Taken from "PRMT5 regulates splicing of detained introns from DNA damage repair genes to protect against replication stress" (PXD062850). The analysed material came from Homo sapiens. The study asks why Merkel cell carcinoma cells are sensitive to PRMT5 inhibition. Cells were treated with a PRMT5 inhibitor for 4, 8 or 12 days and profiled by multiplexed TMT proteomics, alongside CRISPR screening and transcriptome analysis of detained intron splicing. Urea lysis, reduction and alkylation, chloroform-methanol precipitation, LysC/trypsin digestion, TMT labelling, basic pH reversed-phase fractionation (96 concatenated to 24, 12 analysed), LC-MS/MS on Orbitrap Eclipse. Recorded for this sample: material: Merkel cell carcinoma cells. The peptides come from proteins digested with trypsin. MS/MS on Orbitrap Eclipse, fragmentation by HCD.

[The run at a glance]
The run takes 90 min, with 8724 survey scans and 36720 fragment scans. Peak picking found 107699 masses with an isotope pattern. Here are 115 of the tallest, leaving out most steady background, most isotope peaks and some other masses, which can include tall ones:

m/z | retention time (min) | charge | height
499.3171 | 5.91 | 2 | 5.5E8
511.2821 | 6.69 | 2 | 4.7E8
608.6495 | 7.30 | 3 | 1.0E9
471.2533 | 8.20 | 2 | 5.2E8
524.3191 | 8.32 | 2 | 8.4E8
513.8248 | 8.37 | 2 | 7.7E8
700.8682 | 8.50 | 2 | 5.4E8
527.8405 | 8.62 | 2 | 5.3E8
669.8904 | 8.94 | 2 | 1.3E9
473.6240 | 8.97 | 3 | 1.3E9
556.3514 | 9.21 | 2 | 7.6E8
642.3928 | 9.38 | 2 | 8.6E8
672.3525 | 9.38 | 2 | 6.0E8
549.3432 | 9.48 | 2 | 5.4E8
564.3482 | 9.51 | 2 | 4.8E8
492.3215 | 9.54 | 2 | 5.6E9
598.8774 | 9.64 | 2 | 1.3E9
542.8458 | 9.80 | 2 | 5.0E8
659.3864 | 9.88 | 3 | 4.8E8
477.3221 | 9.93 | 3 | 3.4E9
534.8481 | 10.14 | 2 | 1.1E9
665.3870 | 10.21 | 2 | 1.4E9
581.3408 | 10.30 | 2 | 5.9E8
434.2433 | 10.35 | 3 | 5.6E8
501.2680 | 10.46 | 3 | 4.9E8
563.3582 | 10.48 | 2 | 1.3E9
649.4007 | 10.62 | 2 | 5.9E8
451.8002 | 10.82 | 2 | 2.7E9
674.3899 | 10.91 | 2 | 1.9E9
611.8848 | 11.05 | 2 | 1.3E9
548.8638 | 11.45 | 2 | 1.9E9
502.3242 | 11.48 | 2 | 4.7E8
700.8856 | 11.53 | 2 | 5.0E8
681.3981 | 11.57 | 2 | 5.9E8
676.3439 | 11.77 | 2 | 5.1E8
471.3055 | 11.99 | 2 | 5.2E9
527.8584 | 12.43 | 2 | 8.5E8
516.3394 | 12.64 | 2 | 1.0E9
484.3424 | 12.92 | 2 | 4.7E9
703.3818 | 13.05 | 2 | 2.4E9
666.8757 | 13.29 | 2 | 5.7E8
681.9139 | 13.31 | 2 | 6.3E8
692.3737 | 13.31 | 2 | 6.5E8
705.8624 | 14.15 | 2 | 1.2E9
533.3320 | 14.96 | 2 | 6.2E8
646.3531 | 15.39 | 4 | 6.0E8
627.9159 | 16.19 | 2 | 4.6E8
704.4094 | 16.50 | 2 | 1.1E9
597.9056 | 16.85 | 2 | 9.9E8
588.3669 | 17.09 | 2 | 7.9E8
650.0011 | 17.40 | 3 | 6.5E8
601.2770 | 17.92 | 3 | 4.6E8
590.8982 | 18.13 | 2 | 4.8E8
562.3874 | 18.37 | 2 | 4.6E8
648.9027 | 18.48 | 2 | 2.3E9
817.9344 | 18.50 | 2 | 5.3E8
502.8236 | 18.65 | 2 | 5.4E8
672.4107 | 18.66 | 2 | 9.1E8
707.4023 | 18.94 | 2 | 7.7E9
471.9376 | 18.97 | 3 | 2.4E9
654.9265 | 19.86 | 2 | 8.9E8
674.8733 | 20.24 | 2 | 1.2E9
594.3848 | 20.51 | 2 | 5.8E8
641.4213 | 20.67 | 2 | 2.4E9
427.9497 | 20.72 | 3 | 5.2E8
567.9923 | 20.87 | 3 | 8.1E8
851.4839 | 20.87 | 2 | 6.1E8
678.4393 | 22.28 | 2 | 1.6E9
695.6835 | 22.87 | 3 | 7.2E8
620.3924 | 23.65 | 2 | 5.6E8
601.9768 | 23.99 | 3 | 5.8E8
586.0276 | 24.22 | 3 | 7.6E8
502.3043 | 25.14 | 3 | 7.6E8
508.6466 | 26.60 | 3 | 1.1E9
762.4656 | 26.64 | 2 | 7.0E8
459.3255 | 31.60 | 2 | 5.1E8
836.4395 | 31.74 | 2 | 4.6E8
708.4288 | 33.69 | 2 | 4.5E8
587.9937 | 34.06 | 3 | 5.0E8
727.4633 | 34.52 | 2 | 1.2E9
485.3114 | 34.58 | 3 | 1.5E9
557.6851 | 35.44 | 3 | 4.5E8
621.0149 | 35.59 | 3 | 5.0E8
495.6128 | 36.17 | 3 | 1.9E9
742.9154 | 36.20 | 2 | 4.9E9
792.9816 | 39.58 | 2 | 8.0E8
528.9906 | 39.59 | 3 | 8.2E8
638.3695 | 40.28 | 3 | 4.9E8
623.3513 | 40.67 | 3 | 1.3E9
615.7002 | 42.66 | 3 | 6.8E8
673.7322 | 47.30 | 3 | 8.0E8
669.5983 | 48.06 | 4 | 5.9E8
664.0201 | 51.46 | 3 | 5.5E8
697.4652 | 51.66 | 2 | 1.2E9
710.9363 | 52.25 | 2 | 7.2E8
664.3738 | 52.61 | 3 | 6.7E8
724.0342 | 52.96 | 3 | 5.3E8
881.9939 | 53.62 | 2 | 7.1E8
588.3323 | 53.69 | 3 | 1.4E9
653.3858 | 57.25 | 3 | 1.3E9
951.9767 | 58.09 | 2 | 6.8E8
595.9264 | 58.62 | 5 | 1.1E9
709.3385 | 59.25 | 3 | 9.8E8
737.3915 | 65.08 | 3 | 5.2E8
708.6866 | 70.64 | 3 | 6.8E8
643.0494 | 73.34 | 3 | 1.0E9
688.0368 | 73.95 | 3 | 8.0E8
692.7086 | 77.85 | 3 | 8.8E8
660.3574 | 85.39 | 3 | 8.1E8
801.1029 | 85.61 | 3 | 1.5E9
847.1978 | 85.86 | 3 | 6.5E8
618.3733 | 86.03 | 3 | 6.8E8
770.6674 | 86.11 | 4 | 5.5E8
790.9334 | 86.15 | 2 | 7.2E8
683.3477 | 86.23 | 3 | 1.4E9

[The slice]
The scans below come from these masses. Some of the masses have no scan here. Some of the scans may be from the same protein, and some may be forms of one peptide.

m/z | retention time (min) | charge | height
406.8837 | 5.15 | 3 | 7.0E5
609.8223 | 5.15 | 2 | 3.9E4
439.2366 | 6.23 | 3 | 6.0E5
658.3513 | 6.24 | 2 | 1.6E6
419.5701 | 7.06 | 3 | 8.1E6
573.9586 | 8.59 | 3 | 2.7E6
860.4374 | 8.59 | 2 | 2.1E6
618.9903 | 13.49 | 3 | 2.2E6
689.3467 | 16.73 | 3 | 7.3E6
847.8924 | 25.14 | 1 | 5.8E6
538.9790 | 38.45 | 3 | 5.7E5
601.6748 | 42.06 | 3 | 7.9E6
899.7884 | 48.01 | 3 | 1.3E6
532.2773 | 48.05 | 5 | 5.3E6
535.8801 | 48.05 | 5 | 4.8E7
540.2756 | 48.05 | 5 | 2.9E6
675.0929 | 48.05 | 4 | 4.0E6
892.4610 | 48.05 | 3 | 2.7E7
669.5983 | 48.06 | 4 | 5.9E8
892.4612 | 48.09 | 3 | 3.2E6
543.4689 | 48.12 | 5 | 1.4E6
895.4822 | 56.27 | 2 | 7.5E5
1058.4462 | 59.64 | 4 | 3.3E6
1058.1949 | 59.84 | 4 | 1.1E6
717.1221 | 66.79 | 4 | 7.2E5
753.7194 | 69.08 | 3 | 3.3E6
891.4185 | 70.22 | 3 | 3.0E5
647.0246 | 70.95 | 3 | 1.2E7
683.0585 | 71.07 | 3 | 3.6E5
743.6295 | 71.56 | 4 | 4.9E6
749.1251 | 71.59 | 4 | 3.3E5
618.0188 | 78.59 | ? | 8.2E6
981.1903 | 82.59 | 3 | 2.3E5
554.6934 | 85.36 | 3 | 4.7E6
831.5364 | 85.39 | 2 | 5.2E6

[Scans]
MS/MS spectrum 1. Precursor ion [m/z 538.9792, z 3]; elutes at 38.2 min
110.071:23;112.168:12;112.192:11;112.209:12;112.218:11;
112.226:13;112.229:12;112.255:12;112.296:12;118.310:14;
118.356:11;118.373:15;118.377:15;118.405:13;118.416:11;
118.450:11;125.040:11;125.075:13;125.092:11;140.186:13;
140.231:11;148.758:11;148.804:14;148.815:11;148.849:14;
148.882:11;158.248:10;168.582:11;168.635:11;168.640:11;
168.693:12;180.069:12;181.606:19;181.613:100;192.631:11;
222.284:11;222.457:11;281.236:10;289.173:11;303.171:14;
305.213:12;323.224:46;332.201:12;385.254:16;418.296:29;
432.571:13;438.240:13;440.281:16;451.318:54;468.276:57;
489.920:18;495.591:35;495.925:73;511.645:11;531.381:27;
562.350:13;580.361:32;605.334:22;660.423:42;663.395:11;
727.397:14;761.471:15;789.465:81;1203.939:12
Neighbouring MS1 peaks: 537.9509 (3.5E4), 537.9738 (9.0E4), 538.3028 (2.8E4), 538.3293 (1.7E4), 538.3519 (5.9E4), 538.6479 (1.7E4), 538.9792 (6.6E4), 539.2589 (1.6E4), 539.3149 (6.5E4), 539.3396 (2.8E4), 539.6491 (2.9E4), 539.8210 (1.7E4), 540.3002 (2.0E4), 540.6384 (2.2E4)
Putative peptide: [TMTpro]-ILEEVM[Oxidation]EK[TMTpro]
Confidence in the match: confident
Also possible: none
Protein: Endoplasmic reticulum junction formation protein lunapark (LNPK, Q9C0E8)
Peak assignments:
305.213	intact tag
418.296	b1
451.318	y1
531.381	b2
562.350	y2-H2O
580.361	y2
660.423	b3
663.395	y3-CH4SO
727.397	y3
761.471	a4
789.465	b4

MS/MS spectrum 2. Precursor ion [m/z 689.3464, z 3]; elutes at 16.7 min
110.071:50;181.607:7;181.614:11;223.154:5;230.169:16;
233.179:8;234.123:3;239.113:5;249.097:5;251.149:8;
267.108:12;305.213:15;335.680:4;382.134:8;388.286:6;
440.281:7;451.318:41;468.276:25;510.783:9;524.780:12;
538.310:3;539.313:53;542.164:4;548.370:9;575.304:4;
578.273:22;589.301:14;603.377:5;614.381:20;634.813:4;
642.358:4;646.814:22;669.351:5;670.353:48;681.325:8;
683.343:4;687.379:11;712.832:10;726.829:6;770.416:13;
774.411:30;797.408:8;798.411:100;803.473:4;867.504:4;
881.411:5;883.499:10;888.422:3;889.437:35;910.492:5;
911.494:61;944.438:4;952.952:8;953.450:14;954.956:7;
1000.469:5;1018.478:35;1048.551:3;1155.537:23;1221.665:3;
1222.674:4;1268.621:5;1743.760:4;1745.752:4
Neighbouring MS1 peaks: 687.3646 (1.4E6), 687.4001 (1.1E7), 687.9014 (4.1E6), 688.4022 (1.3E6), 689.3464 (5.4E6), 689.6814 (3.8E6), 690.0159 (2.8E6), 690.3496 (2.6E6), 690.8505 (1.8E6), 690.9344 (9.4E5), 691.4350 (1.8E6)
Putative peptide: [TMTpro]-YAMQLHEDC[Carbamidomethyl]YK[TMTpro]
Confidence in the match: confident
Also possible: none
Protein: Nonsense-mediated mRNA decay factor SMG8 (SMG8, Q8ND04)
Peak assignments:
110.071	H immonium
223.154	internal LH-CO
239.113	internal HE-CO
249.097	internal HE-H2O
251.149	internal LH
267.108	internal HE
305.213	intact tag
382.134	internal HED
440.281	a1
451.318	y1
468.276	b1
524.780	b6 2+
539.313	b2
542.164	internal HEDC[Carbamidomethyl]
578.273	y6 2+
589.301	b7 2+
614.381	y2
634.813	y7 2+
642.358	a3
646.814	b8 2+
670.353	b3
683.343	precursor-H2O 3+
726.829	b9 2+
770.416	a4
774.411	y3
798.411	b4
883.499	a5
889.437	y4
911.494	b5
1000.469	y5-H2O
1018.478	y5
1048.551	b6
1155.537	y6
1268.621	y7

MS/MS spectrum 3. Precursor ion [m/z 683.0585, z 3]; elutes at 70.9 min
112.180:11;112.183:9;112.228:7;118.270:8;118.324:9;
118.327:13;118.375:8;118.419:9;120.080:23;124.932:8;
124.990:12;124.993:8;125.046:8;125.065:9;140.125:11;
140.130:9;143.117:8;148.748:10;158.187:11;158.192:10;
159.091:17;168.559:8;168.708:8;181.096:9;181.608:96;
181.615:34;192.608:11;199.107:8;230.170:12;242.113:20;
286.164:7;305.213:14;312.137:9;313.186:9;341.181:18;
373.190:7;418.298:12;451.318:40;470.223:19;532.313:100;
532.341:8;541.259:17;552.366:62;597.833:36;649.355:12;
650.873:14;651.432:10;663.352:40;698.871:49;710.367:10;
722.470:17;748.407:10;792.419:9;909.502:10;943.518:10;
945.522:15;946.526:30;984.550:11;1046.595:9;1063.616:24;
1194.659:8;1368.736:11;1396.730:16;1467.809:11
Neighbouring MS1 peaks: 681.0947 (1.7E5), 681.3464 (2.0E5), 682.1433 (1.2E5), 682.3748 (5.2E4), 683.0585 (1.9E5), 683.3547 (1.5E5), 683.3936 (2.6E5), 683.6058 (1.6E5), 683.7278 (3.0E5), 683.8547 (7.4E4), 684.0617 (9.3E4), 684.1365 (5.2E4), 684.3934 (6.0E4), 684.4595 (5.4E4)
Putative peptide: [TMTpro]-RLNIFDMMAVTK[TMTpro]
Confidence in the match: confident
Also possible: none
Protein: Small ribosomal subunit protein mS31 (MRPS31, Q92665)
Peak assignments:
120.080	F immonium
305.213	intact tag
451.318	y1
532.313	b6 2+
552.366	y2
597.833	b7 2+
651.432	y3
663.352	b8 2+
698.871	b9 2+
722.470	y4
748.407	b10 2+
984.550	y6
1046.595	b6-NH3
1063.616	b6
1194.659	b7
1368.736	a9
1396.730	b9

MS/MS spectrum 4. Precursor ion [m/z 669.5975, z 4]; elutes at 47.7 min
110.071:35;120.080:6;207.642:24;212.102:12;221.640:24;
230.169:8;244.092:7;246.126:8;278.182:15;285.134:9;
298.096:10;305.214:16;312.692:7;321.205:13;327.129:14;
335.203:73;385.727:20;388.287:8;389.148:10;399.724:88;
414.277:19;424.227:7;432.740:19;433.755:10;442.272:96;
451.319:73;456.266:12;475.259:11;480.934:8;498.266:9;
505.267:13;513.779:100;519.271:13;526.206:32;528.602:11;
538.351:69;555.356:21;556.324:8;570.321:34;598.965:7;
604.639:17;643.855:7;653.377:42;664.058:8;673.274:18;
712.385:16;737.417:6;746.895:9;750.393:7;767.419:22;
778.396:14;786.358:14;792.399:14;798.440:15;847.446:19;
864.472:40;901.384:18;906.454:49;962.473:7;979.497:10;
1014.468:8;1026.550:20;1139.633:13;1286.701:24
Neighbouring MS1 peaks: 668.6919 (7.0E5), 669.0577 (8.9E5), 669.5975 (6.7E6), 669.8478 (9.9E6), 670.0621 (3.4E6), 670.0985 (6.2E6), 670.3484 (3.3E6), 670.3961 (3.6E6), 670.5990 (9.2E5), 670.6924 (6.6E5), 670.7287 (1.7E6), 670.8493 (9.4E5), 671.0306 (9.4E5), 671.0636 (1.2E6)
Putative peptide: [TMTpro]-HLNEIDLFHC[Carbamidomethyl]IDPNDSK[TMTpro]
Confidence in the match: confident
Also possible: none
Protein: Prostaglandin E synthase 3 (PTGES3, Q15185)
Peak assignments:
110.071	H immonium
120.080	F immonium
212.102	internal PN
221.640	b1 2+
244.092	internal NE
278.182	b2 2+
285.134	internal FH
298.096	internal HC[Carbamidomethyl]
305.214	intact tag
327.129	internal DPN
335.203	b3 2+
389.148	internal C[Carbamidomethyl]ID
399.724	b4 2+
414.277	a1
424.227	y5-NH3 2+
432.740	y5 2+
442.272	b1
451.319	y1
456.266	b5 2+
475.259	b9 3+
505.267	b6-NH3 2+
513.779	b6 2+
526.206	internal HC[Carbamidomethyl]ID
528.602	b10 3+
538.351	y2
555.356	b2
570.321	b7 2+
604.639	b12 3+
643.855	b8 2+
653.377	y3
712.385	b9 2+
750.393	y4-NH3
767.419	y4
792.399	b10 2+
798.440	b4
847.446	y5-NH3
864.472	y5
906.454	b12 2+
962.473	y6-NH3
979.497	y6
1026.550	b6
1139.633	b7
1286.701	b8

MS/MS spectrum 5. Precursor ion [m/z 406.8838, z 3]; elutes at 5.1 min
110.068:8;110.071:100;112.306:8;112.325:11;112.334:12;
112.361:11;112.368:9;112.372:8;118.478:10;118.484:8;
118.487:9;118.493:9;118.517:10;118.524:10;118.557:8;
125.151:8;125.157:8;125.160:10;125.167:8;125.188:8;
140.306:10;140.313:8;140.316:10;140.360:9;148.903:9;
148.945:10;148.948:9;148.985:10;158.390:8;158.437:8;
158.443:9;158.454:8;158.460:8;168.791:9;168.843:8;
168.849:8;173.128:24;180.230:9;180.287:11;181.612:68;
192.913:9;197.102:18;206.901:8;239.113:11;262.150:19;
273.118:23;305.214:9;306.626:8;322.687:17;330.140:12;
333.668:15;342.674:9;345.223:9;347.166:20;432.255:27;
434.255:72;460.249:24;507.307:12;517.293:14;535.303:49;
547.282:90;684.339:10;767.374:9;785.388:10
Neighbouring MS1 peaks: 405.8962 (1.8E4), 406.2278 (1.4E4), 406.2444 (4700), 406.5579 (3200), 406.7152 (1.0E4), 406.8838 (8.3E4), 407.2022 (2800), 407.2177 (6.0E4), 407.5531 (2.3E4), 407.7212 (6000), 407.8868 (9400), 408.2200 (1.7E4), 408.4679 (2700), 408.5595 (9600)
Putative peptide: [TMTpro]-ETHSIGRD
Confidence in the match: confident
Also possible: none
Protein: Ester hydrolase C11orf54 (C11orf54, Q9H0W9)
Peak assignments:
110.071	H immonium
239.113	internal TH
273.118	y2-NH3
305.214	intact tag
330.140	y3-NH3
333.668	y6-H2O 2+
342.674	y6 2+
347.166	y3
434.255	b1
460.249	y4
507.307	a2
517.293	b2-H2O
535.303	b2
547.282	y5
684.339	y6
767.374	y7-H2O
785.388	y7

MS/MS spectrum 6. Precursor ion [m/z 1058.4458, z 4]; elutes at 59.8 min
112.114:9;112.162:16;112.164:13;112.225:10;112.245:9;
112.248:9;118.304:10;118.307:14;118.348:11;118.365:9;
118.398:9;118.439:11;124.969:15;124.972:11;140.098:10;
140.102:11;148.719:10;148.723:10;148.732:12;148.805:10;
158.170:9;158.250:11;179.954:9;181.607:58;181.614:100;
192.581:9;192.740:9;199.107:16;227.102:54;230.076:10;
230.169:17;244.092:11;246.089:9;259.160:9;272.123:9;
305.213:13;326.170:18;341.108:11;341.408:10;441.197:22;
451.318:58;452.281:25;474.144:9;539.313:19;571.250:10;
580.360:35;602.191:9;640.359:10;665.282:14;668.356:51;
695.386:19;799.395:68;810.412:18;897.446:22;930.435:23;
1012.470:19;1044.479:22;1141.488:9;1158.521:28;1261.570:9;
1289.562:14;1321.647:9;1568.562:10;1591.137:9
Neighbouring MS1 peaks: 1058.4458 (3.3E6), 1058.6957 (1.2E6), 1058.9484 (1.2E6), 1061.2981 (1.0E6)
Putative peptide: [TMTpro]-FSEMMNNMGGDEDVDLPEVDGADDDSQDSDDEK[TMTpro] at M+1
Confidence in the match: probable
Also possible: none
Protein: Prostaglandin E synthase 3 (PTGES3, Q15185)
Peak assignments:
230.076	internal GGD
244.092	internal DGA
246.089	internal MGG
272.123	internal VDG
305.213	intact tag
326.170	internal DLP
441.197	internal PEVD
451.318	y1
452.281	b1
539.313	b2
580.360	y2
640.359	a3
668.356	b3
695.386	y3
799.395	b4
810.412	y4
897.446	y5
930.435	b5
1012.470	y6
1044.479	b6
1141.488	b7-NH3
1158.521	b7
1261.570	a8
1289.562	b8

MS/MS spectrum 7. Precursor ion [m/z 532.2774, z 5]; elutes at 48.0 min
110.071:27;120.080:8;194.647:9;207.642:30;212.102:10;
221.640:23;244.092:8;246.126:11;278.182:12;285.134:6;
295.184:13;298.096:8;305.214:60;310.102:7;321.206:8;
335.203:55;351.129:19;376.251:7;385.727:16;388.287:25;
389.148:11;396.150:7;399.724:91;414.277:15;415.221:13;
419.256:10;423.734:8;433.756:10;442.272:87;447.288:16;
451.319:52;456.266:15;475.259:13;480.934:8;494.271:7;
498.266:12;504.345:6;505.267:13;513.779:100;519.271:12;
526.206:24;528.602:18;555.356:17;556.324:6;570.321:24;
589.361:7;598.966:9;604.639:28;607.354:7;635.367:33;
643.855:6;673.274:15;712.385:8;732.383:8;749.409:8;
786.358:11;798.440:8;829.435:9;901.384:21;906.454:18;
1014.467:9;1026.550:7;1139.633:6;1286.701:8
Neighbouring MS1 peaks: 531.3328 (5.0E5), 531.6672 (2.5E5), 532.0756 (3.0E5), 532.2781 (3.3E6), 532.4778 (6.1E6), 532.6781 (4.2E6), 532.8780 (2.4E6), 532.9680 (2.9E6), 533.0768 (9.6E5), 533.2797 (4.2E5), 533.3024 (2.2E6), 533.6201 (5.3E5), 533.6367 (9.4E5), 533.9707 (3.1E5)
Putative peptide: [TMTpro]-HLNEIDLFHC[Carbamidomethyl]IDPNDS[Dehydrated]K[TMTpro]
Confidence in the match: possible
Also possible: [TMTpro]-HLNEIDLFHC[Carbamidomethyl]IDPND[Dehydrated]SK[TMTpro] (possible)
The site of the modification is ambiguous.
Protein: Prostaglandin E synthase 3 (PTGES3, Q15185)
Peak assignments, assuming the first:
110.071	H immonium
120.080	F immonium
212.102	internal PN
221.640	b1 2+
244.092	internal NE
278.182	b2 2+
285.134	internal FH
298.096	internal HC[Carbamidomethyl]
305.214	intact tag
335.203	b3 2+
389.148	internal C[Carbamidomethyl]ID
396.150	internal PNDS[Dehydrated]
399.724	b4 2+
414.277	a1
415.221	y5-NH3 2+
423.734	y5 2+
442.272	b1
451.319	y1
456.266	b5 2+
475.259	b9 3+
505.267	b6-NH3 2+
513.779	b6 2+
526.206	internal HC[Carbamidomethyl]ID
528.602	b10 3+
555.356	b2
570.321	b7 2+
604.639	b12 3+
635.367	y3
643.855	b8 2+
712.385	b9 2+
732.383	y4-NH3
749.409	y4
798.440	b4
829.435	y5-NH3
906.454	b12 2+
1026.550	b6
1139.633	b7
1286.701	b8

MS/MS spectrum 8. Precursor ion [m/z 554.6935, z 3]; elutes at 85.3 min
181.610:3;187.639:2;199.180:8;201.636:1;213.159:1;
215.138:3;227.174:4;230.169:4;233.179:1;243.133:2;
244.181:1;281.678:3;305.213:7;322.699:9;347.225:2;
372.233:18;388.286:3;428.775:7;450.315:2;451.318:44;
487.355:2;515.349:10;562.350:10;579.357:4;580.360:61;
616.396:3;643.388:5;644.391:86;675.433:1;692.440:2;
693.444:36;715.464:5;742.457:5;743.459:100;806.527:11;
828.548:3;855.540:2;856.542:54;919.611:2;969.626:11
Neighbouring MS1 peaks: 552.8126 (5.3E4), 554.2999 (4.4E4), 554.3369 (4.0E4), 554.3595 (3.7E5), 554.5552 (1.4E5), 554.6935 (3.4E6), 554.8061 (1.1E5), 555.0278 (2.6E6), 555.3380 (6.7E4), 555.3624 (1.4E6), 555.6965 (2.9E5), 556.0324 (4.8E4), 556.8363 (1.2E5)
Putative peptide: [TMTpro]-PLEVLLLEK[TMTpro]
Confidence in the match: confident
Also possible: none
Protein: Homeobox protein cut-like 1 (CUX1, P39880)
Peak assignments:
199.180	internal LL-CO
213.159	internal VL
215.138	internal LE-CO
227.174	internal LL
243.133	internal LE
281.678	y2-H2O 2+
305.213	intact tag
347.225	y3 2+
451.318	y1
487.355	a2
515.349	b2
562.350	y2-H2O
580.360	y2
616.396	a3
644.391	b3
675.433	y3-H2O
693.444	y3
715.464	a4
743.459	b4
806.527	y4
828.548	a5
856.542	b5
919.611	y5
969.626	b6

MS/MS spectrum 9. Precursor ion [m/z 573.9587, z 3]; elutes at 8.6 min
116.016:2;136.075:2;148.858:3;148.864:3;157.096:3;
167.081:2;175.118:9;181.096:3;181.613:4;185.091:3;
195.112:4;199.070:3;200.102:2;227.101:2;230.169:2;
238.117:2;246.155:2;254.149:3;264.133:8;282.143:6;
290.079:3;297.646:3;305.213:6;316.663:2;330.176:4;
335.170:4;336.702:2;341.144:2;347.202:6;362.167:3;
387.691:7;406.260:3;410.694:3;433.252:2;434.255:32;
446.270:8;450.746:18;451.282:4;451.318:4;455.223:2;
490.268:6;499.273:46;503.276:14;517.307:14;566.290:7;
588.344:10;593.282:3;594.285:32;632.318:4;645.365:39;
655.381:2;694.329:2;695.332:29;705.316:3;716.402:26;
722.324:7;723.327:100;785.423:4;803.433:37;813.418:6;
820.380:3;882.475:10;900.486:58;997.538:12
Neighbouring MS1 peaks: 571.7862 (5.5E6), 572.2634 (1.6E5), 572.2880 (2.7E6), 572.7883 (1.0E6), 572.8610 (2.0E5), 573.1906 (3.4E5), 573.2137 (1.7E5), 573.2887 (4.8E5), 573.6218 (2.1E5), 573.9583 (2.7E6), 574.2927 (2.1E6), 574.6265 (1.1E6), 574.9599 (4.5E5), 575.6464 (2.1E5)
Putative peptide: [TMTpro]-EC[Carbamidomethyl]EPPSAGAAVTAR
Confidence in the match: confident
Also possible: none
Protein: Endoplasmic reticulum junction formation protein lunapark (LNPK, Q9C0E8)
Peak assignments:
157.096	internal PS-CO
167.081	internal PS-H2O
175.118	y1
185.091	internal PS
195.112	internal PP
200.102	internal AGA
227.101	internal EP
246.155	y2
264.133	internal PPS-H2O
282.143	internal PPS
290.079	internal C[Carbamidomethyl]E
305.213	intact tag
330.176	y3-NH3
347.202	y3
406.260	a1
434.255	b1
446.270	y4
450.746	y10 2+
455.223	internal PSAGAA
490.268	y11-H2O 2+
499.273	y11 2+
517.307	y5
566.290	a2
588.344	y6
594.285	b2
645.365	y7
695.332	a3
705.316	b3-H2O
716.402	y8
723.327	b3
785.423	y9-H2O
803.433	y9
820.380	b4
882.475	y10-H2O
900.486	y10
997.538	y11

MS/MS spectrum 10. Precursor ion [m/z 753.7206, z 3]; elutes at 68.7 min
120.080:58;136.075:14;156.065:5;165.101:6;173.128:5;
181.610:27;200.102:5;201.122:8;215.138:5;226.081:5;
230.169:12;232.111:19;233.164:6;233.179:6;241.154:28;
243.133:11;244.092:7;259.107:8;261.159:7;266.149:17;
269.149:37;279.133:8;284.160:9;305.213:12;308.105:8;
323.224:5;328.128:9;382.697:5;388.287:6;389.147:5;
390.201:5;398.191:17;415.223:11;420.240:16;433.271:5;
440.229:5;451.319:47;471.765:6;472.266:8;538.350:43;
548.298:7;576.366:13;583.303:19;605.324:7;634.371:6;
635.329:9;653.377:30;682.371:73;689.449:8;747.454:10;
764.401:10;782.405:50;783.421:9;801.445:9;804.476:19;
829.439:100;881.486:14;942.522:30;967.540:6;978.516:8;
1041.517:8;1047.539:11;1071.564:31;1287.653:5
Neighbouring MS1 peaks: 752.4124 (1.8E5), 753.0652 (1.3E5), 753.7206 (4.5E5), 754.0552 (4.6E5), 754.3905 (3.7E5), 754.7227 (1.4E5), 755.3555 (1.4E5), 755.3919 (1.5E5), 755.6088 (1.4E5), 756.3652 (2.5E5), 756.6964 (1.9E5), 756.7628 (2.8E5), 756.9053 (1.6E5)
Putative peptide: [TMTpro]-DYVFIEFC[Carbamidomethyl]VEDSK[TMTpro]
Confidence in the match: confident
Also possible: none
Protein: Prostaglandin E synthase 3 (PTGES3, Q15185)
Peak assignments:
120.080	F immonium
136.075	Y immonium
215.138	internal IE-CO
233.164	internal FI-CO
243.133	internal IE
261.159	internal FI
305.213	intact tag
308.105	internal FC[Carbamidomethyl]
389.147	internal C[Carbamidomethyl]VE
390.201	internal FIE
420.240	b1
451.319	y1
538.350	y2
583.303	b2
653.377	y3
682.371	b3
764.401	y4-H2O
801.445	a4
829.439	b4
881.486	y5
942.522	b5
1041.517	y6
1071.564	b6

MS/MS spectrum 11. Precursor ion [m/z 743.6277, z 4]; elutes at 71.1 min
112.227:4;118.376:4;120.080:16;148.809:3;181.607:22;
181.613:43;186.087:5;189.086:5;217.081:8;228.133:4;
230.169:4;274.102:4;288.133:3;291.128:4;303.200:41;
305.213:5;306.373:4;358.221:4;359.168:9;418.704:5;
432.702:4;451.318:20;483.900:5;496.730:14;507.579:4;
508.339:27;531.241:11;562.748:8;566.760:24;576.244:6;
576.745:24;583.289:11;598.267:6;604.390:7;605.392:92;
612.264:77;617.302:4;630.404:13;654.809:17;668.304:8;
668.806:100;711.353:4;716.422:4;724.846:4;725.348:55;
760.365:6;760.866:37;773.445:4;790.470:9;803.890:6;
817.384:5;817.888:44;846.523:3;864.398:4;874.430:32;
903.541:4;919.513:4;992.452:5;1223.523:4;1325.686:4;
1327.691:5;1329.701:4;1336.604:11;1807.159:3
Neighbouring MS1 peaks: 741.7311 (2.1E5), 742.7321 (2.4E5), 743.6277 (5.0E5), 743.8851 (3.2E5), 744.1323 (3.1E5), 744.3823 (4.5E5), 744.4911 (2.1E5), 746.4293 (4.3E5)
Putative peptide: [TMTpro]-C[Carbamidomethyl]HDFQC[Carbamidomethyl]ALLANLFASEGQPGK[TMTpro]
Confidence in the match: confident
Also possible: none
Protein: Ester hydrolase C11orf54 (C11orf54, Q9H0W9)
Peak assignments:
120.080	F immonium
186.087	internal AN
189.086	internal SE-CO
217.081	internal SE
228.133	internal NL
274.102	internal SEG
303.200	y3 2+
305.213	intact tag
359.168	b3 2+
432.702	b4 2+
451.318	y1
496.730	b5 2+
508.339	y2
576.745	b6 2+
605.392	y3
612.264	b7 2+
668.806	b8 2+
716.422	y4-NH3
725.348	b9 2+
760.866	b10 2+
773.445	y5-NH3
790.470	y5
817.888	b11 2+
864.398	b4
874.430	b12 2+
919.513	y6
992.452	b5
1223.523	b7
1336.604	b8

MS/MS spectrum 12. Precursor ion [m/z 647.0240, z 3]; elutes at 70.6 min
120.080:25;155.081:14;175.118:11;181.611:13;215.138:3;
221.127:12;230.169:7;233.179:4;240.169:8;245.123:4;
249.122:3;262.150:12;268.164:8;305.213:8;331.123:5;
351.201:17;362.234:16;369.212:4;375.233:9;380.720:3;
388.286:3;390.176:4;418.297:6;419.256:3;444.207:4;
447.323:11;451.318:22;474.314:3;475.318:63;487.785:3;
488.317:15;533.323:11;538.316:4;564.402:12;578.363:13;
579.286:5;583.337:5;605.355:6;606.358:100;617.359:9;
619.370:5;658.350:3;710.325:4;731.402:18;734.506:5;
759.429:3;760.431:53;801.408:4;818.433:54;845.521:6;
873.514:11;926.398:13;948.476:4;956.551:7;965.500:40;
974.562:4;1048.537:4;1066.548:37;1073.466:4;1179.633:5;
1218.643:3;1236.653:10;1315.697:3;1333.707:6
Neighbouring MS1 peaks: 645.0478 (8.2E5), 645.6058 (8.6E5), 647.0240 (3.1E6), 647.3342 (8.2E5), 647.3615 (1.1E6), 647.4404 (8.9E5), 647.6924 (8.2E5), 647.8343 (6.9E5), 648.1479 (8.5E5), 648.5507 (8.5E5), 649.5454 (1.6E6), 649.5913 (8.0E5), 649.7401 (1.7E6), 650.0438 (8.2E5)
Putative peptide: [TMTpro]-GLMPGLTFSNELISR
Confidence in the match: confident
Also possible: none
Protein: Ribonucleoside-diphosphate reductase subunit M2 B (RRM2B, Q7LG56) (or a close relative)
Peak assignments:
120.080	F immonium
155.081	internal PG
175.118	y1
215.138	internal LT
221.127	internal TF-CO
245.123	y2-NH3
249.122	internal TF
262.150	y2
268.164	internal PGL
305.213	intact tag
331.123	internal SNE
362.234	b1
369.212	internal PGLT
375.233	y3
444.207	internal SNEL
447.323	a2
475.318	b2
488.317	y4
578.363	a3
606.358	b3
617.359	y5
658.350	y12-H2O 2+
731.402	y6
760.431	b5
801.408	y7-NH3
818.433	y7
845.521	a6
873.514	b6
948.476	y8-NH3
956.551	b7-H2O
965.500	y8
974.562	b7
1048.537	y9-H2O
1066.548	y9
1179.633	y10
1218.643	y11-H2O
1236.653	y11
1315.697	y12-H2O
1333.707	y12

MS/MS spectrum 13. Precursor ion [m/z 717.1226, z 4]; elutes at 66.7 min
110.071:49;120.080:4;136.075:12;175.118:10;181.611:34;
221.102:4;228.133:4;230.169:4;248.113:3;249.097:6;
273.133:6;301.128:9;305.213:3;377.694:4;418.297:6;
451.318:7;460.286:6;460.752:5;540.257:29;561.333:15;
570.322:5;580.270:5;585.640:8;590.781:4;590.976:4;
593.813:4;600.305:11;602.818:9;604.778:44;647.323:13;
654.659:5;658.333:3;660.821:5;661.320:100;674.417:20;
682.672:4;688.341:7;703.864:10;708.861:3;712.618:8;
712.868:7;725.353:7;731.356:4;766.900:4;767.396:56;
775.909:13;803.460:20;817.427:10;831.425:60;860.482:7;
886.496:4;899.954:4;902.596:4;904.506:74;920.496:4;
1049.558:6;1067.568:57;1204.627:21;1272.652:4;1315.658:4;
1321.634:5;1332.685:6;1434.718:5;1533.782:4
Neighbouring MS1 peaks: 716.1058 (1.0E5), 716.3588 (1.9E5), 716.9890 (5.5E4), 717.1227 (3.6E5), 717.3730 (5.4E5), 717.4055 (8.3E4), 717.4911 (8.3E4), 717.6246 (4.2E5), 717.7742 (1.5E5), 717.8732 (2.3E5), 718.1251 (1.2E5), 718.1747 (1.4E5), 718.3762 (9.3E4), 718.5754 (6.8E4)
Putative peptide: [TMTpro]-C[Carbamidomethyl]DRDLDELIVQHYTELTTAIR
Confidence in the match: confident
Also possible: none
Protein: Exocyst complex component 4 (EXOC4, Q96A65)
Peak assignments:
110.071	H immonium
136.075	Y immonium
175.118	y1
228.133	internal VQ
273.133	internal HY-CO
301.128	internal HY
305.213	intact tag
460.286	y4
540.257	b6 2+
561.333	y5
580.270	b2
593.813	y10-H2O 2+
600.305	b12 3+
602.818	y10 2+
604.778	b7 2+
654.659	b13 3+
658.333	y11-NH3 2+
661.320	b8 2+
674.417	y6
688.341	b14 3+
708.861	b9-H2O 2+
712.618	precursor-H2O 4+
712.868	precursor-NH3 4+
731.356	b15 3+
767.396	b10 2+
803.460	y7
831.425	b11 2+
886.496	y8-H2O
899.954	b12 2+
904.506	y8
1049.558	y9-H2O
1067.568	y9
1204.627	y10
1315.658	y11-NH3
1321.634	b8
1332.685	y11
1434.718	b9
1533.782	b10

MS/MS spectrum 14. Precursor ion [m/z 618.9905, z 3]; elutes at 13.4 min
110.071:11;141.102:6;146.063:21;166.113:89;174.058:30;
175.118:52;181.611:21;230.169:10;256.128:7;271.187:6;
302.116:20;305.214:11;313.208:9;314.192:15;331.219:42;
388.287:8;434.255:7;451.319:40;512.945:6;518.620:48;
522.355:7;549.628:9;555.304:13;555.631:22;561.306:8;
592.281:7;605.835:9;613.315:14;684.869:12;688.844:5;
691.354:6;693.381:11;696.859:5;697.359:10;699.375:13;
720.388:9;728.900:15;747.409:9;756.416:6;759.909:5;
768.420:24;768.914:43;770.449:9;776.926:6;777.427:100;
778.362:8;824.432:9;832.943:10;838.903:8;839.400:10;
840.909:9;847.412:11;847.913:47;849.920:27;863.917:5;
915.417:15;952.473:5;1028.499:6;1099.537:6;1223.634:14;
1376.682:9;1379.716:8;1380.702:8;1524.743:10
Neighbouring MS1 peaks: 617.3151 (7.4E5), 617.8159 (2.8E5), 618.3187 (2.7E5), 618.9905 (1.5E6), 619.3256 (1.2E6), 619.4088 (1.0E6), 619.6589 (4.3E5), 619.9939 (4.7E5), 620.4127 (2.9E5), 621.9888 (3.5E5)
Putative peptide: [Acetyl]-MQPASAK[TMTpro]WYDRR
Confidence in the match: confident
Also possible: none
Protein: Prostaglandin E synthase 3 (PTGES3, Q15185)
Peak assignments:
146.063	a1
166.113	y2 2+
174.058	b1
175.118	y1
256.128	internal PAS
302.116	b2
305.214	intact tag
313.208	y2-H2O
314.192	y2-NH3
331.219	y2
518.620	y10 3+
561.306	y11 3+
592.281	y4-NH3
605.835	y6-NH3 2+
613.315	precursor-NH3 3+
684.869	y8-NH3 2+
693.381	y8 2+
720.388	y9-NH3 2+
728.900	y9 2+
768.420	y10-H2O 2+
768.914	y10-NH3 2+
777.427	y10 2+
778.362	y5-NH3
832.943	y11-NH3 2+
1524.743	b10

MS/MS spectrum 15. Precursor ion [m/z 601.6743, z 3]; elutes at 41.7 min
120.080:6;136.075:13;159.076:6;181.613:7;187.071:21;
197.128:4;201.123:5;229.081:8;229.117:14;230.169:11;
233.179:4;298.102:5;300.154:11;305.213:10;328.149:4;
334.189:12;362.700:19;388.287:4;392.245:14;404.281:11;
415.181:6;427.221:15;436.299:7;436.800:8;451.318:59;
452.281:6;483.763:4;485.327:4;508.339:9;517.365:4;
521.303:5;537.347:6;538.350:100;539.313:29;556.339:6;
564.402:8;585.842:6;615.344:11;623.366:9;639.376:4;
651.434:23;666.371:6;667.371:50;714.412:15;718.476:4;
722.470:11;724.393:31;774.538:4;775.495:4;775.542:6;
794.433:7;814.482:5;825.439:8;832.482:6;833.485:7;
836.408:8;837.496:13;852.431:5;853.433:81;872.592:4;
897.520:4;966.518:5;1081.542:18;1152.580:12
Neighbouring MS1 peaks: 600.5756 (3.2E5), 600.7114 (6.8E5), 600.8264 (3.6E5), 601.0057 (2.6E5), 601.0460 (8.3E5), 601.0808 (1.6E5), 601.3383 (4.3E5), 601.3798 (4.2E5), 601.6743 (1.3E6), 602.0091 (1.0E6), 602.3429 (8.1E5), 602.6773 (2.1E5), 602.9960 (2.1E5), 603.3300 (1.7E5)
Putative peptide: [TMTpro]-SFQGEIDALSK[TMTpro]
Confidence in the match: confident
Also possible: none
Protein: Homeobox protein cut-like 1 (CUX1, P39880)
Peak assignments:
120.080	F immonium
159.076	internal GE-CO
187.071	internal GE
201.123	internal LS
229.117	internal ID
300.154	internal GEI
305.213	intact tag
392.245	b1
415.181	internal GEID
451.318	y1
521.303	b2-H2O
538.350	y2
539.313	b2
639.376	a3
651.434	y3
667.371	b3
722.470	y4
724.393	b4
825.439	a5
836.408	b5-NH3
837.496	y5
853.433	b5
966.518	b6
1081.542	b7
1152.580	b8

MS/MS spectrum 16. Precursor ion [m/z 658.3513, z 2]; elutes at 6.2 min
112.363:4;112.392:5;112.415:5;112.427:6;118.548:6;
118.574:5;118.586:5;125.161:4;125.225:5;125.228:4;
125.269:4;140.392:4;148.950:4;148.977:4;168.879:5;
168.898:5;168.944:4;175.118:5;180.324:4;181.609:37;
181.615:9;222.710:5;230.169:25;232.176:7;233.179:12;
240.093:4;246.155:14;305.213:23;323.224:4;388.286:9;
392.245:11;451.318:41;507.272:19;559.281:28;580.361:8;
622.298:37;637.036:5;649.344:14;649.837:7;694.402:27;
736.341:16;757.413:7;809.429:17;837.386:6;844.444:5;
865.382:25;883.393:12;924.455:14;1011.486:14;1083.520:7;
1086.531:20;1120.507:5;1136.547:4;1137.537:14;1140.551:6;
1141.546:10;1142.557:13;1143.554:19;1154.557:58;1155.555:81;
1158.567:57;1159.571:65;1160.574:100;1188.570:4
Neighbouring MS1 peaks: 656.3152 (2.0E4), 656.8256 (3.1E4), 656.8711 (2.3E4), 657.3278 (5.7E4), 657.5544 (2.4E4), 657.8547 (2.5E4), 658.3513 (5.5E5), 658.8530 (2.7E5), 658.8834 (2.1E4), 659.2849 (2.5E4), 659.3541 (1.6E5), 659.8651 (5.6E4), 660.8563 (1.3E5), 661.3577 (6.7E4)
Putative peptide: [TMTpro]-SHLDSPEAR
Confidence in the match: probable
Also possible: none
Protein: RNA-binding protein 42 (RBM42, Q9BTD8)
Peak assignments:
175.118	y1
246.155	y2
305.213	intact tag
392.245	b1
559.281	y5
649.344	precursor-H2O 2+
649.837	precursor-NH3 2+
757.413	b4
844.444	b5
924.455	y8

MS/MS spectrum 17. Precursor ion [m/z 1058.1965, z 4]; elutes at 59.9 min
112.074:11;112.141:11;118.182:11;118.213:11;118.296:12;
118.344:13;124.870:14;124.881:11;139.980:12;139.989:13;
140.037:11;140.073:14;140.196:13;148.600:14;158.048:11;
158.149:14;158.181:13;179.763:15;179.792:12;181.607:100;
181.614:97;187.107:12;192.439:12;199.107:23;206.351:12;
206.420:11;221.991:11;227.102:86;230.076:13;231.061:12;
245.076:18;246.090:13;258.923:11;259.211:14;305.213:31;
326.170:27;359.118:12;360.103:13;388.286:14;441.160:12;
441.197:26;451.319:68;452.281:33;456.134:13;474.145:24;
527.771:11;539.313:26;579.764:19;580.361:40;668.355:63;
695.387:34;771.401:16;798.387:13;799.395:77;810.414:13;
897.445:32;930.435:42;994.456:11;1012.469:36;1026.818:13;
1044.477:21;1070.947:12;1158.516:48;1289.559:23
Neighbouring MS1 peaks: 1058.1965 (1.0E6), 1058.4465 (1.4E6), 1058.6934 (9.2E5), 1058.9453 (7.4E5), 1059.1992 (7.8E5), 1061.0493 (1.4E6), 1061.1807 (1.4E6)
Putative peptide: [TMTpro]-FSEMMNNMGGDEDVDLPEVDGADDDSQDSDDEK[TMTpro]
Confidence in the match: probable
Also possible: none
Protein: Prostaglandin E synthase 3 (PTGES3, Q15185)
Peak assignments:
230.076	internal GGD
246.090	internal MGG
305.213	intact tag
326.170	internal DLP
359.118	internal GGDE
360.103	internal DED
441.197	internal PEVD
451.319	y1
452.281	b1
539.313	b2
580.361	y2
668.355	b3
695.387	y3
771.401	a4
799.395	b4
810.414	y4
897.445	y5
930.435	b5
994.456	y6-H2O
1012.469	y6
1044.477	b6
1070.947	y17 2+
1158.516	b7
1289.559	b8

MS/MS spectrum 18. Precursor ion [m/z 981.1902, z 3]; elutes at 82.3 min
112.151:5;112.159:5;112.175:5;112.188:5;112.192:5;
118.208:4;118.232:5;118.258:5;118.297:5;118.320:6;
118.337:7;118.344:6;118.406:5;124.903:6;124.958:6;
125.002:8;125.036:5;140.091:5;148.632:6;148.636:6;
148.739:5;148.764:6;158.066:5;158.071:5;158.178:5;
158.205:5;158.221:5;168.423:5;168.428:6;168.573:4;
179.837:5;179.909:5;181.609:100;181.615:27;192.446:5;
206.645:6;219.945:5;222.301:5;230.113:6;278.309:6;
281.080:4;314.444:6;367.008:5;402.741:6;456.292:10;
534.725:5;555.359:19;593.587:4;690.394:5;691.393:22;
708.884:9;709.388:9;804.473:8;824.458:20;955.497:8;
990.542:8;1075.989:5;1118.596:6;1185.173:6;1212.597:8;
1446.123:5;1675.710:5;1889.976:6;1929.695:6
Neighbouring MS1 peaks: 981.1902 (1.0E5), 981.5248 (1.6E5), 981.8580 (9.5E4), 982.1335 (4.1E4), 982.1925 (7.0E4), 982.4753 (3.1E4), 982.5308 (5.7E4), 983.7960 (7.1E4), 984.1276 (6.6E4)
Putative peptide: [TMTpro]-GSLEIADQLQGLSLQEMPGDVPLAR
Confidence in the match: probable
Also possible: none
Protein: Separin (ESPL1, Q14674)
Peak assignments:
456.292	y4
555.359	y5
691.393	b4
804.473	b5
824.458	y8
955.497	y9
990.542	b7
1118.596	b8
1212.597	y11

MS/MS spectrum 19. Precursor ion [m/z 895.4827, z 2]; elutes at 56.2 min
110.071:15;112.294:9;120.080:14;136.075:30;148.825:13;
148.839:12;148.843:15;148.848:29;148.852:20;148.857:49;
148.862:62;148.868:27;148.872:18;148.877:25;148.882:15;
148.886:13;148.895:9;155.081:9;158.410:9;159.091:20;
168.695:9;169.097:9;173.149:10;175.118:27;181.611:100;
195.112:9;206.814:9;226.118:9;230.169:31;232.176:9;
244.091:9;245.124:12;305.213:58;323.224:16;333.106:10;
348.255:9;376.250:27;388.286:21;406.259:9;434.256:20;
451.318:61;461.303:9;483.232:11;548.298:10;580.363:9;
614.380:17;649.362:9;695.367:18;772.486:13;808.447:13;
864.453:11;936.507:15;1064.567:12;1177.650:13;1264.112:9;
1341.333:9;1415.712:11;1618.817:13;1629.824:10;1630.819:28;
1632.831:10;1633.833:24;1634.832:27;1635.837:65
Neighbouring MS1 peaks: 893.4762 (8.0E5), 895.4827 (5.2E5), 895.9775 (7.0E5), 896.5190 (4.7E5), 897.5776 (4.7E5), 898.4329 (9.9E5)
Putative peptide: no confident match

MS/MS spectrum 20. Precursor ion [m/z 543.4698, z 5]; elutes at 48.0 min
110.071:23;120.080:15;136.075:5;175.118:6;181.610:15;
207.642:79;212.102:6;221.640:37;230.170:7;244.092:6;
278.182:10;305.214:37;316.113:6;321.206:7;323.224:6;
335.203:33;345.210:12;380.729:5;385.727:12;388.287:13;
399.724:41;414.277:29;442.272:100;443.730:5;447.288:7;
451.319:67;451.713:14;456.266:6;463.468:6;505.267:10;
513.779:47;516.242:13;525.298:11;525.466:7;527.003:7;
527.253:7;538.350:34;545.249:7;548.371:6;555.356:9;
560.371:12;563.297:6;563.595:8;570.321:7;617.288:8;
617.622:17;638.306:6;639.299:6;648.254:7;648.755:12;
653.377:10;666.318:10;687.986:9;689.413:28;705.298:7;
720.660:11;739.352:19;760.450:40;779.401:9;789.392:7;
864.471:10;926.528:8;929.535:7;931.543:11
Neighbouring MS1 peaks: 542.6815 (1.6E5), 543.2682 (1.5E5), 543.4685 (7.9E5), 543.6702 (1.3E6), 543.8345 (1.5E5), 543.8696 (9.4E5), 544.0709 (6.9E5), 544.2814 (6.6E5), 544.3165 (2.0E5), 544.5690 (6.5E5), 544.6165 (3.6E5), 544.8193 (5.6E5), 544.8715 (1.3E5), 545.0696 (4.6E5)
Relative to scan 4, this peptide measures about 37.95 Da heavier. Shared peaks include that scan's b4 2+, b5 2+, b6 2+, b7 2+, y1, y2, y3 and y5. Shifted by that mass, divided by the ion's charge: that scan's b12 3+ to 617.288.
Putative peptide: [TMTpro]-HLNEIDLFHC[Carbamidomethyl]IDPNDSK[TMTpro] with a potassium ion in place of a proton (+37.956 Da) (unlocalised)
Confidence in the match: probable
Also possible: none
Protein: Prostaglandin E synthase 3 (PTGES3, Q15185)
Peak assignments:
110.071	H immonium
120.080	F immonium
212.102	internal PN
221.640	b1 2+
244.092	internal NE
278.182	b2 2+
305.214	intact tag
335.203	b3 2+
399.724	b4 2+
414.277	a1
442.272	b1
451.319	y1
456.266	b5 2+
505.267	b6-NH3 2+
513.779	b6 2+
538.350	y2
555.356	b2
570.321	b7 2+
617.288	b12 3+
617.622	b12 3+ M+1
639.299	y13 3+
653.377	y3
864.471	y5

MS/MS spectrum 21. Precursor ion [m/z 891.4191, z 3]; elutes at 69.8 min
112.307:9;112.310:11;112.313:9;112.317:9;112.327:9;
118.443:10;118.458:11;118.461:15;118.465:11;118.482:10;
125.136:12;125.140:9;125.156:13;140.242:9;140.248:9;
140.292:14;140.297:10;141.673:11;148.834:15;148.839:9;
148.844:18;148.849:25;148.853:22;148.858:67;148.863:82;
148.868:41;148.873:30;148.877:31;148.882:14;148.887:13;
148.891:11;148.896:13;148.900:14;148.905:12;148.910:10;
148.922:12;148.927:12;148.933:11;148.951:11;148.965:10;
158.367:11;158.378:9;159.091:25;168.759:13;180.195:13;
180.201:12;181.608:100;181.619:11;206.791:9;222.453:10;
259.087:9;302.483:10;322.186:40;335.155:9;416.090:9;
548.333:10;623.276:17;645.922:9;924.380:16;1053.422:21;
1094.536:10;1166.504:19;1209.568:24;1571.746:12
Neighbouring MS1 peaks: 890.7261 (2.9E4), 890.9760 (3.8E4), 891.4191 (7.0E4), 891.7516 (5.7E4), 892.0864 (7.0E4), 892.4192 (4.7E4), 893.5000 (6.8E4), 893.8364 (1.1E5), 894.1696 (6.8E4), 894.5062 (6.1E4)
Putative peptide: [TMTpro]-TAAGSSWEDPSLLEWDADDFR
Confidence in the match: probable
Also possible: none
Protein: RNA-binding protein 42 (RBM42, Q9BTD8)
Peak assignments:
159.091	W immonium
322.186	y2
548.333	b3
623.276	y5
924.380	y7
1053.422	y8
1094.536	b8
1166.504	y9
1209.568	b9

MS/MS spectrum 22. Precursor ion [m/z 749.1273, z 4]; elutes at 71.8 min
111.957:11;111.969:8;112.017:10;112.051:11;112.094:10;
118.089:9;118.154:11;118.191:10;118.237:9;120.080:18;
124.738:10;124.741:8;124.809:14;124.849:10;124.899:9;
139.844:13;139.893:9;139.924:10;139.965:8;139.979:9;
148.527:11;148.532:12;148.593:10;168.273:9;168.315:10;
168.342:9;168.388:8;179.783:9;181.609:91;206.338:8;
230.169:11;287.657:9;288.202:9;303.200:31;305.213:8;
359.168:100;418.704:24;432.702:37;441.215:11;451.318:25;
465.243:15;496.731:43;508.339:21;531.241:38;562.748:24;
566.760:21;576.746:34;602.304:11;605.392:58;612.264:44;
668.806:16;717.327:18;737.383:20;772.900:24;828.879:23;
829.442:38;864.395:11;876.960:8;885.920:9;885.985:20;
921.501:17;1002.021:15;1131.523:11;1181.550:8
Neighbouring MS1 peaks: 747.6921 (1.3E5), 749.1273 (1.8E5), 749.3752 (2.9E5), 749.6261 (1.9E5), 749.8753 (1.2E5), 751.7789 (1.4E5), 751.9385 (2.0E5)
Compared with scan 11, this peptide measures about 22.00 Da heavier. Recurring here: that scan's b5 2+, b6 2+, b7 2+, b8 2+, y1, y2, y3 and y3 2+.
Putative peptide: [TMTpro]-C[Carbamidomethyl]HDFQC[Carbamidomethyl]ALLANLFASEGQPGK[TMTpro] + a sodium ion in place of a proton (+21.982 Da) (site open)
Confidence in the match: probable
Also possible: none
Protein: Ester hydrolase C11orf54 (C11orf54, Q9H0W9)
Peak assignments:
120.080	F immonium
303.200	y3 2+
305.213	intact tag
359.168	b3 2+
432.702	b4 2+
451.318	y1
465.243	b1
496.731	b5 2+
508.339	y2
576.746	b6 2+
602.304	b2
605.392	y3
612.264	b7 2+
668.806	b8 2+
717.327	b3
737.383	y11 2+
772.900	y12 2+
829.442	y13 2+
864.395	b4
885.985	y14 2+
921.501	y15 2+

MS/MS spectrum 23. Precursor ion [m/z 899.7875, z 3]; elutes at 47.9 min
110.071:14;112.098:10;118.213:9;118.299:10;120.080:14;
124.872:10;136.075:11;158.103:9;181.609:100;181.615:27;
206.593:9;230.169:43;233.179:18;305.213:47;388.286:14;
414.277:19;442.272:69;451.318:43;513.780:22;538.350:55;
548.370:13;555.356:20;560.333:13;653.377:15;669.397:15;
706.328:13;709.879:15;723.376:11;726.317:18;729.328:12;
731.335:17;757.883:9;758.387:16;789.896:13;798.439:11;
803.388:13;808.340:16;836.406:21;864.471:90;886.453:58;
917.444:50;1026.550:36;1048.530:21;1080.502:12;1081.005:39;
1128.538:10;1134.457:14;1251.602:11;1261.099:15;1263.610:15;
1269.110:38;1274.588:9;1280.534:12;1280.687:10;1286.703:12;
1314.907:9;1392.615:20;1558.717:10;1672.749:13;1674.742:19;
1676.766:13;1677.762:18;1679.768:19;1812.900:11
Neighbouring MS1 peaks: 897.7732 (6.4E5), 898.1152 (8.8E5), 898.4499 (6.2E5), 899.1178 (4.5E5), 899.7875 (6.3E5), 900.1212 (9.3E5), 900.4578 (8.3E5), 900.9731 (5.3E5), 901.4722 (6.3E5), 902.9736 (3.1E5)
Compared with scan 4, this peptide measures about 21.98 Da heavier. The peaks in common include scan 4's b4, b6, b6 2+, b8, y1, y2, y3 and y5. Shifted by that mass, divided by the ion's charge: that scan's b12 2+ to 917.444.
Putative peptide: [TMTpro]-HLNEIDLFHC[Carbamidomethyl]IDPNDSK[TMTpro] plus a sodium ion in place of a proton (+21.982 Da), site not determined
Confidence in the match: probable
Also possible: none
Protein: Prostaglandin E synthase 3 (PTGES3, Q15185)
Peak assignments:
110.071	H immonium
120.080	F immonium
305.213	intact tag
414.277	a1
442.272	b1
451.318	y1
513.780	b6 2+
538.350	y2
555.356	b2
653.377	y3
669.397	b3
706.328	y9 2+
798.439	b4
836.406	y11 2+
864.471	y5
917.444	b12 2+
1026.550	b6
1080.502	b15 2+
1128.538	y16 2+
1274.588	y8
1286.703	b8
1558.717	y10

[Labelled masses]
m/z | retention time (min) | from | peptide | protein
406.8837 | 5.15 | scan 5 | [TMTpro]-ETHSIGRD | C11orf54
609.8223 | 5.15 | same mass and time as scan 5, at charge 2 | [TMTpro]-ETHSIGRD | C11orf54
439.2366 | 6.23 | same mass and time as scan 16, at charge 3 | [TMTpro]-SHLDSPEAR | RBM42
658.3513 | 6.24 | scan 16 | [TMTpro]-SHLDSPEAR | RBM42
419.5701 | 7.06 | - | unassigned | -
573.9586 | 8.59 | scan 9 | [TMTpro]-EC[Carbamidomethyl]EPPSAGAAVTAR | LNPK
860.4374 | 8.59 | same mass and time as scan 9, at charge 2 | [TMTpro]-EC[Carbamidomethyl]EPPSAGAAVTAR | LNPK
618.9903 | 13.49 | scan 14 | [Acetyl]-MQPASAK[TMTpro]WYDRR | PTGES3
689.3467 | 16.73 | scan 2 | [TMTpro]-YAMQLHEDC[Carbamidomethyl]YK[TMTpro] | SMG8
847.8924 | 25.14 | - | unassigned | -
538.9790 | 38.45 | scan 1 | [TMTpro]-ILEEVM[Oxidation]EK[TMTpro] | LNPK
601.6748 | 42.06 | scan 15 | [TMTpro]-SFQGEIDALSK[TMTpro] | CUX1
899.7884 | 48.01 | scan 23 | [TMTpro]-HLNEIDLFHC[Carbamidomethyl]IDPNDSK[TMTpro] with a sodium ion in place of a proton (+21.982 Da) (unlocalised) | PTGES3
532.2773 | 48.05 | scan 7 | [TMTpro]-HLNEIDLFHC[Carbamidomethyl]IDPNDS[Dehydrated]K[TMTpro] (site uncertain) | PTGES3
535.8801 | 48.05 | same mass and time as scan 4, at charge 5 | [TMTpro]-HLNEIDLFHC[Carbamidomethyl]IDPNDSK[TMTpro] | PTGES3
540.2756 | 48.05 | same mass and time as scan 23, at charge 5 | [TMTpro]-HLNEIDLFHC[Carbamidomethyl]IDPNDSK[TMTpro] and a sodium ion in place of a proton (+21.982 Da), position not fixed by the fragments | PTGES3
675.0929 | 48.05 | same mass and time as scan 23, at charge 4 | [TMTpro]-HLNEIDLFHC[Carbamidomethyl]IDPNDSK[TMTpro] + a sodium ion in place of a proton (+21.982 Da) (site open) | PTGES3
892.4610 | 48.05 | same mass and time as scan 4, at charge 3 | [TMTpro]-HLNEIDLFHC[Carbamidomethyl]IDPNDSK[TMTpro] | PTGES3
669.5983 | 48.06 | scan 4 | [TMTpro]-HLNEIDLFHC[Carbamidomethyl]IDPNDSK[TMTpro] | PTGES3
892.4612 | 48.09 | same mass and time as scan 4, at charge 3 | [TMTpro]-HLNEIDLFHC[Carbamidomethyl]IDPNDSK[TMTpro] | PTGES3
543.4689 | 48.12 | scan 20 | [TMTpro]-HLNEIDLFHC[Carbamidomethyl]IDPNDSK[TMTpro] plus a potassium ion in place of a proton (+37.956 Da), site not determined | PTGES3
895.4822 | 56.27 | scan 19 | unassigned | -
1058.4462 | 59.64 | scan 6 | [TMTpro]-FSEMMNNMGGDEDVDLPEVDGADDDSQDSDDEK[TMTpro] at M+1 | PTGES3
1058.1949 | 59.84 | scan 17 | [TMTpro]-FSEMMNNMGGDEDVDLPEVDGADDDSQDSDDEK[TMTpro] | PTGES3
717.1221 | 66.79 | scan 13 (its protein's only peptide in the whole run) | [TMTpro]-C[Carbamidomethyl]DRDLDELIVQHYTELTTAIR | EXOC4 (rests on one peptide)
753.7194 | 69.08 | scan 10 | [TMTpro]-DYVFIEFC[Carbamidomethyl]VEDSK[TMTpro] | PTGES3
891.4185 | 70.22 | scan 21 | [TMTpro]-TAAGSSWEDPSLLEWDADDFR | RBM42
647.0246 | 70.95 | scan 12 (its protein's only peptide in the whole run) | [TMTpro]-GLMPGLTFSNELISR | RRM2B (or a close relative) (rests on one peptide)
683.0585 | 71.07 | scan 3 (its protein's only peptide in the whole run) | [TMTpro]-RLNIFDMMAVTK[TMTpro] | MRPS31 (rests on one peptide)
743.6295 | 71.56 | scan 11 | [TMTpro]-C[Carbamidomethyl]HDFQC[Carbamidomethyl]ALLANLFASEGQPGK[TMTpro] | C11orf54
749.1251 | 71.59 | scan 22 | [TMTpro]-C[Carbamidomethyl]HDFQC[Carbamidomethyl]ALLANLFASEGQPGK[TMTpro] with a sodium ion in place of a proton (+21.982 Da) (unlocalised) | C11orf54
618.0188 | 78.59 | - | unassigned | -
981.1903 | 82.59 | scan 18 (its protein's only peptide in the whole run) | [TMTpro]-GSLEIADQLQGLSLQEMPGDVPLAR | ESPL1 (rests on one peptide)
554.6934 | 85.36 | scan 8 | [TMTpro]-PLEVLLLEK[TMTpro] | CUX1
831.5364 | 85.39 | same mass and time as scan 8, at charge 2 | [TMTpro]-PLEVLLLEK[TMTpro] | CUX1

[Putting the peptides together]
- Scans 1 and 9: 2 peptides of Endoplasmic reticulum junction formation protein lunapark (LNPK, Q9C0E8). These scans cover residues 119-126 and 148-161 of its 428 residues.
- Scans 4, 6, 7, 10, 14, 17, 20 and 23: 4 peptides of Prostaglandin E synthase 3 (PTGES3, Q15185). These scans cover residues 1-25, 49-65 and 123-155 of its 160 residues.
- Scans 5, 11 and 22: 2 peptides of Ester hydrolase C11orf54 (C11orf54, Q9H0W9). These scans cover residues 149-169 and 308-315 of its 315 residues.
- Scans 8 and 15: 2 peptides of Homeobox protein cut-like 1 (CUX1, P39880). These scans cover residues 59-69 and 380-388 of its 1505 residues.
- Scans 16 and 21: 2 peptides of RNA-binding protein 42 (RBM42, Q9BTD8). These scans cover residues 131-139 and 362-382 of its 480 residues.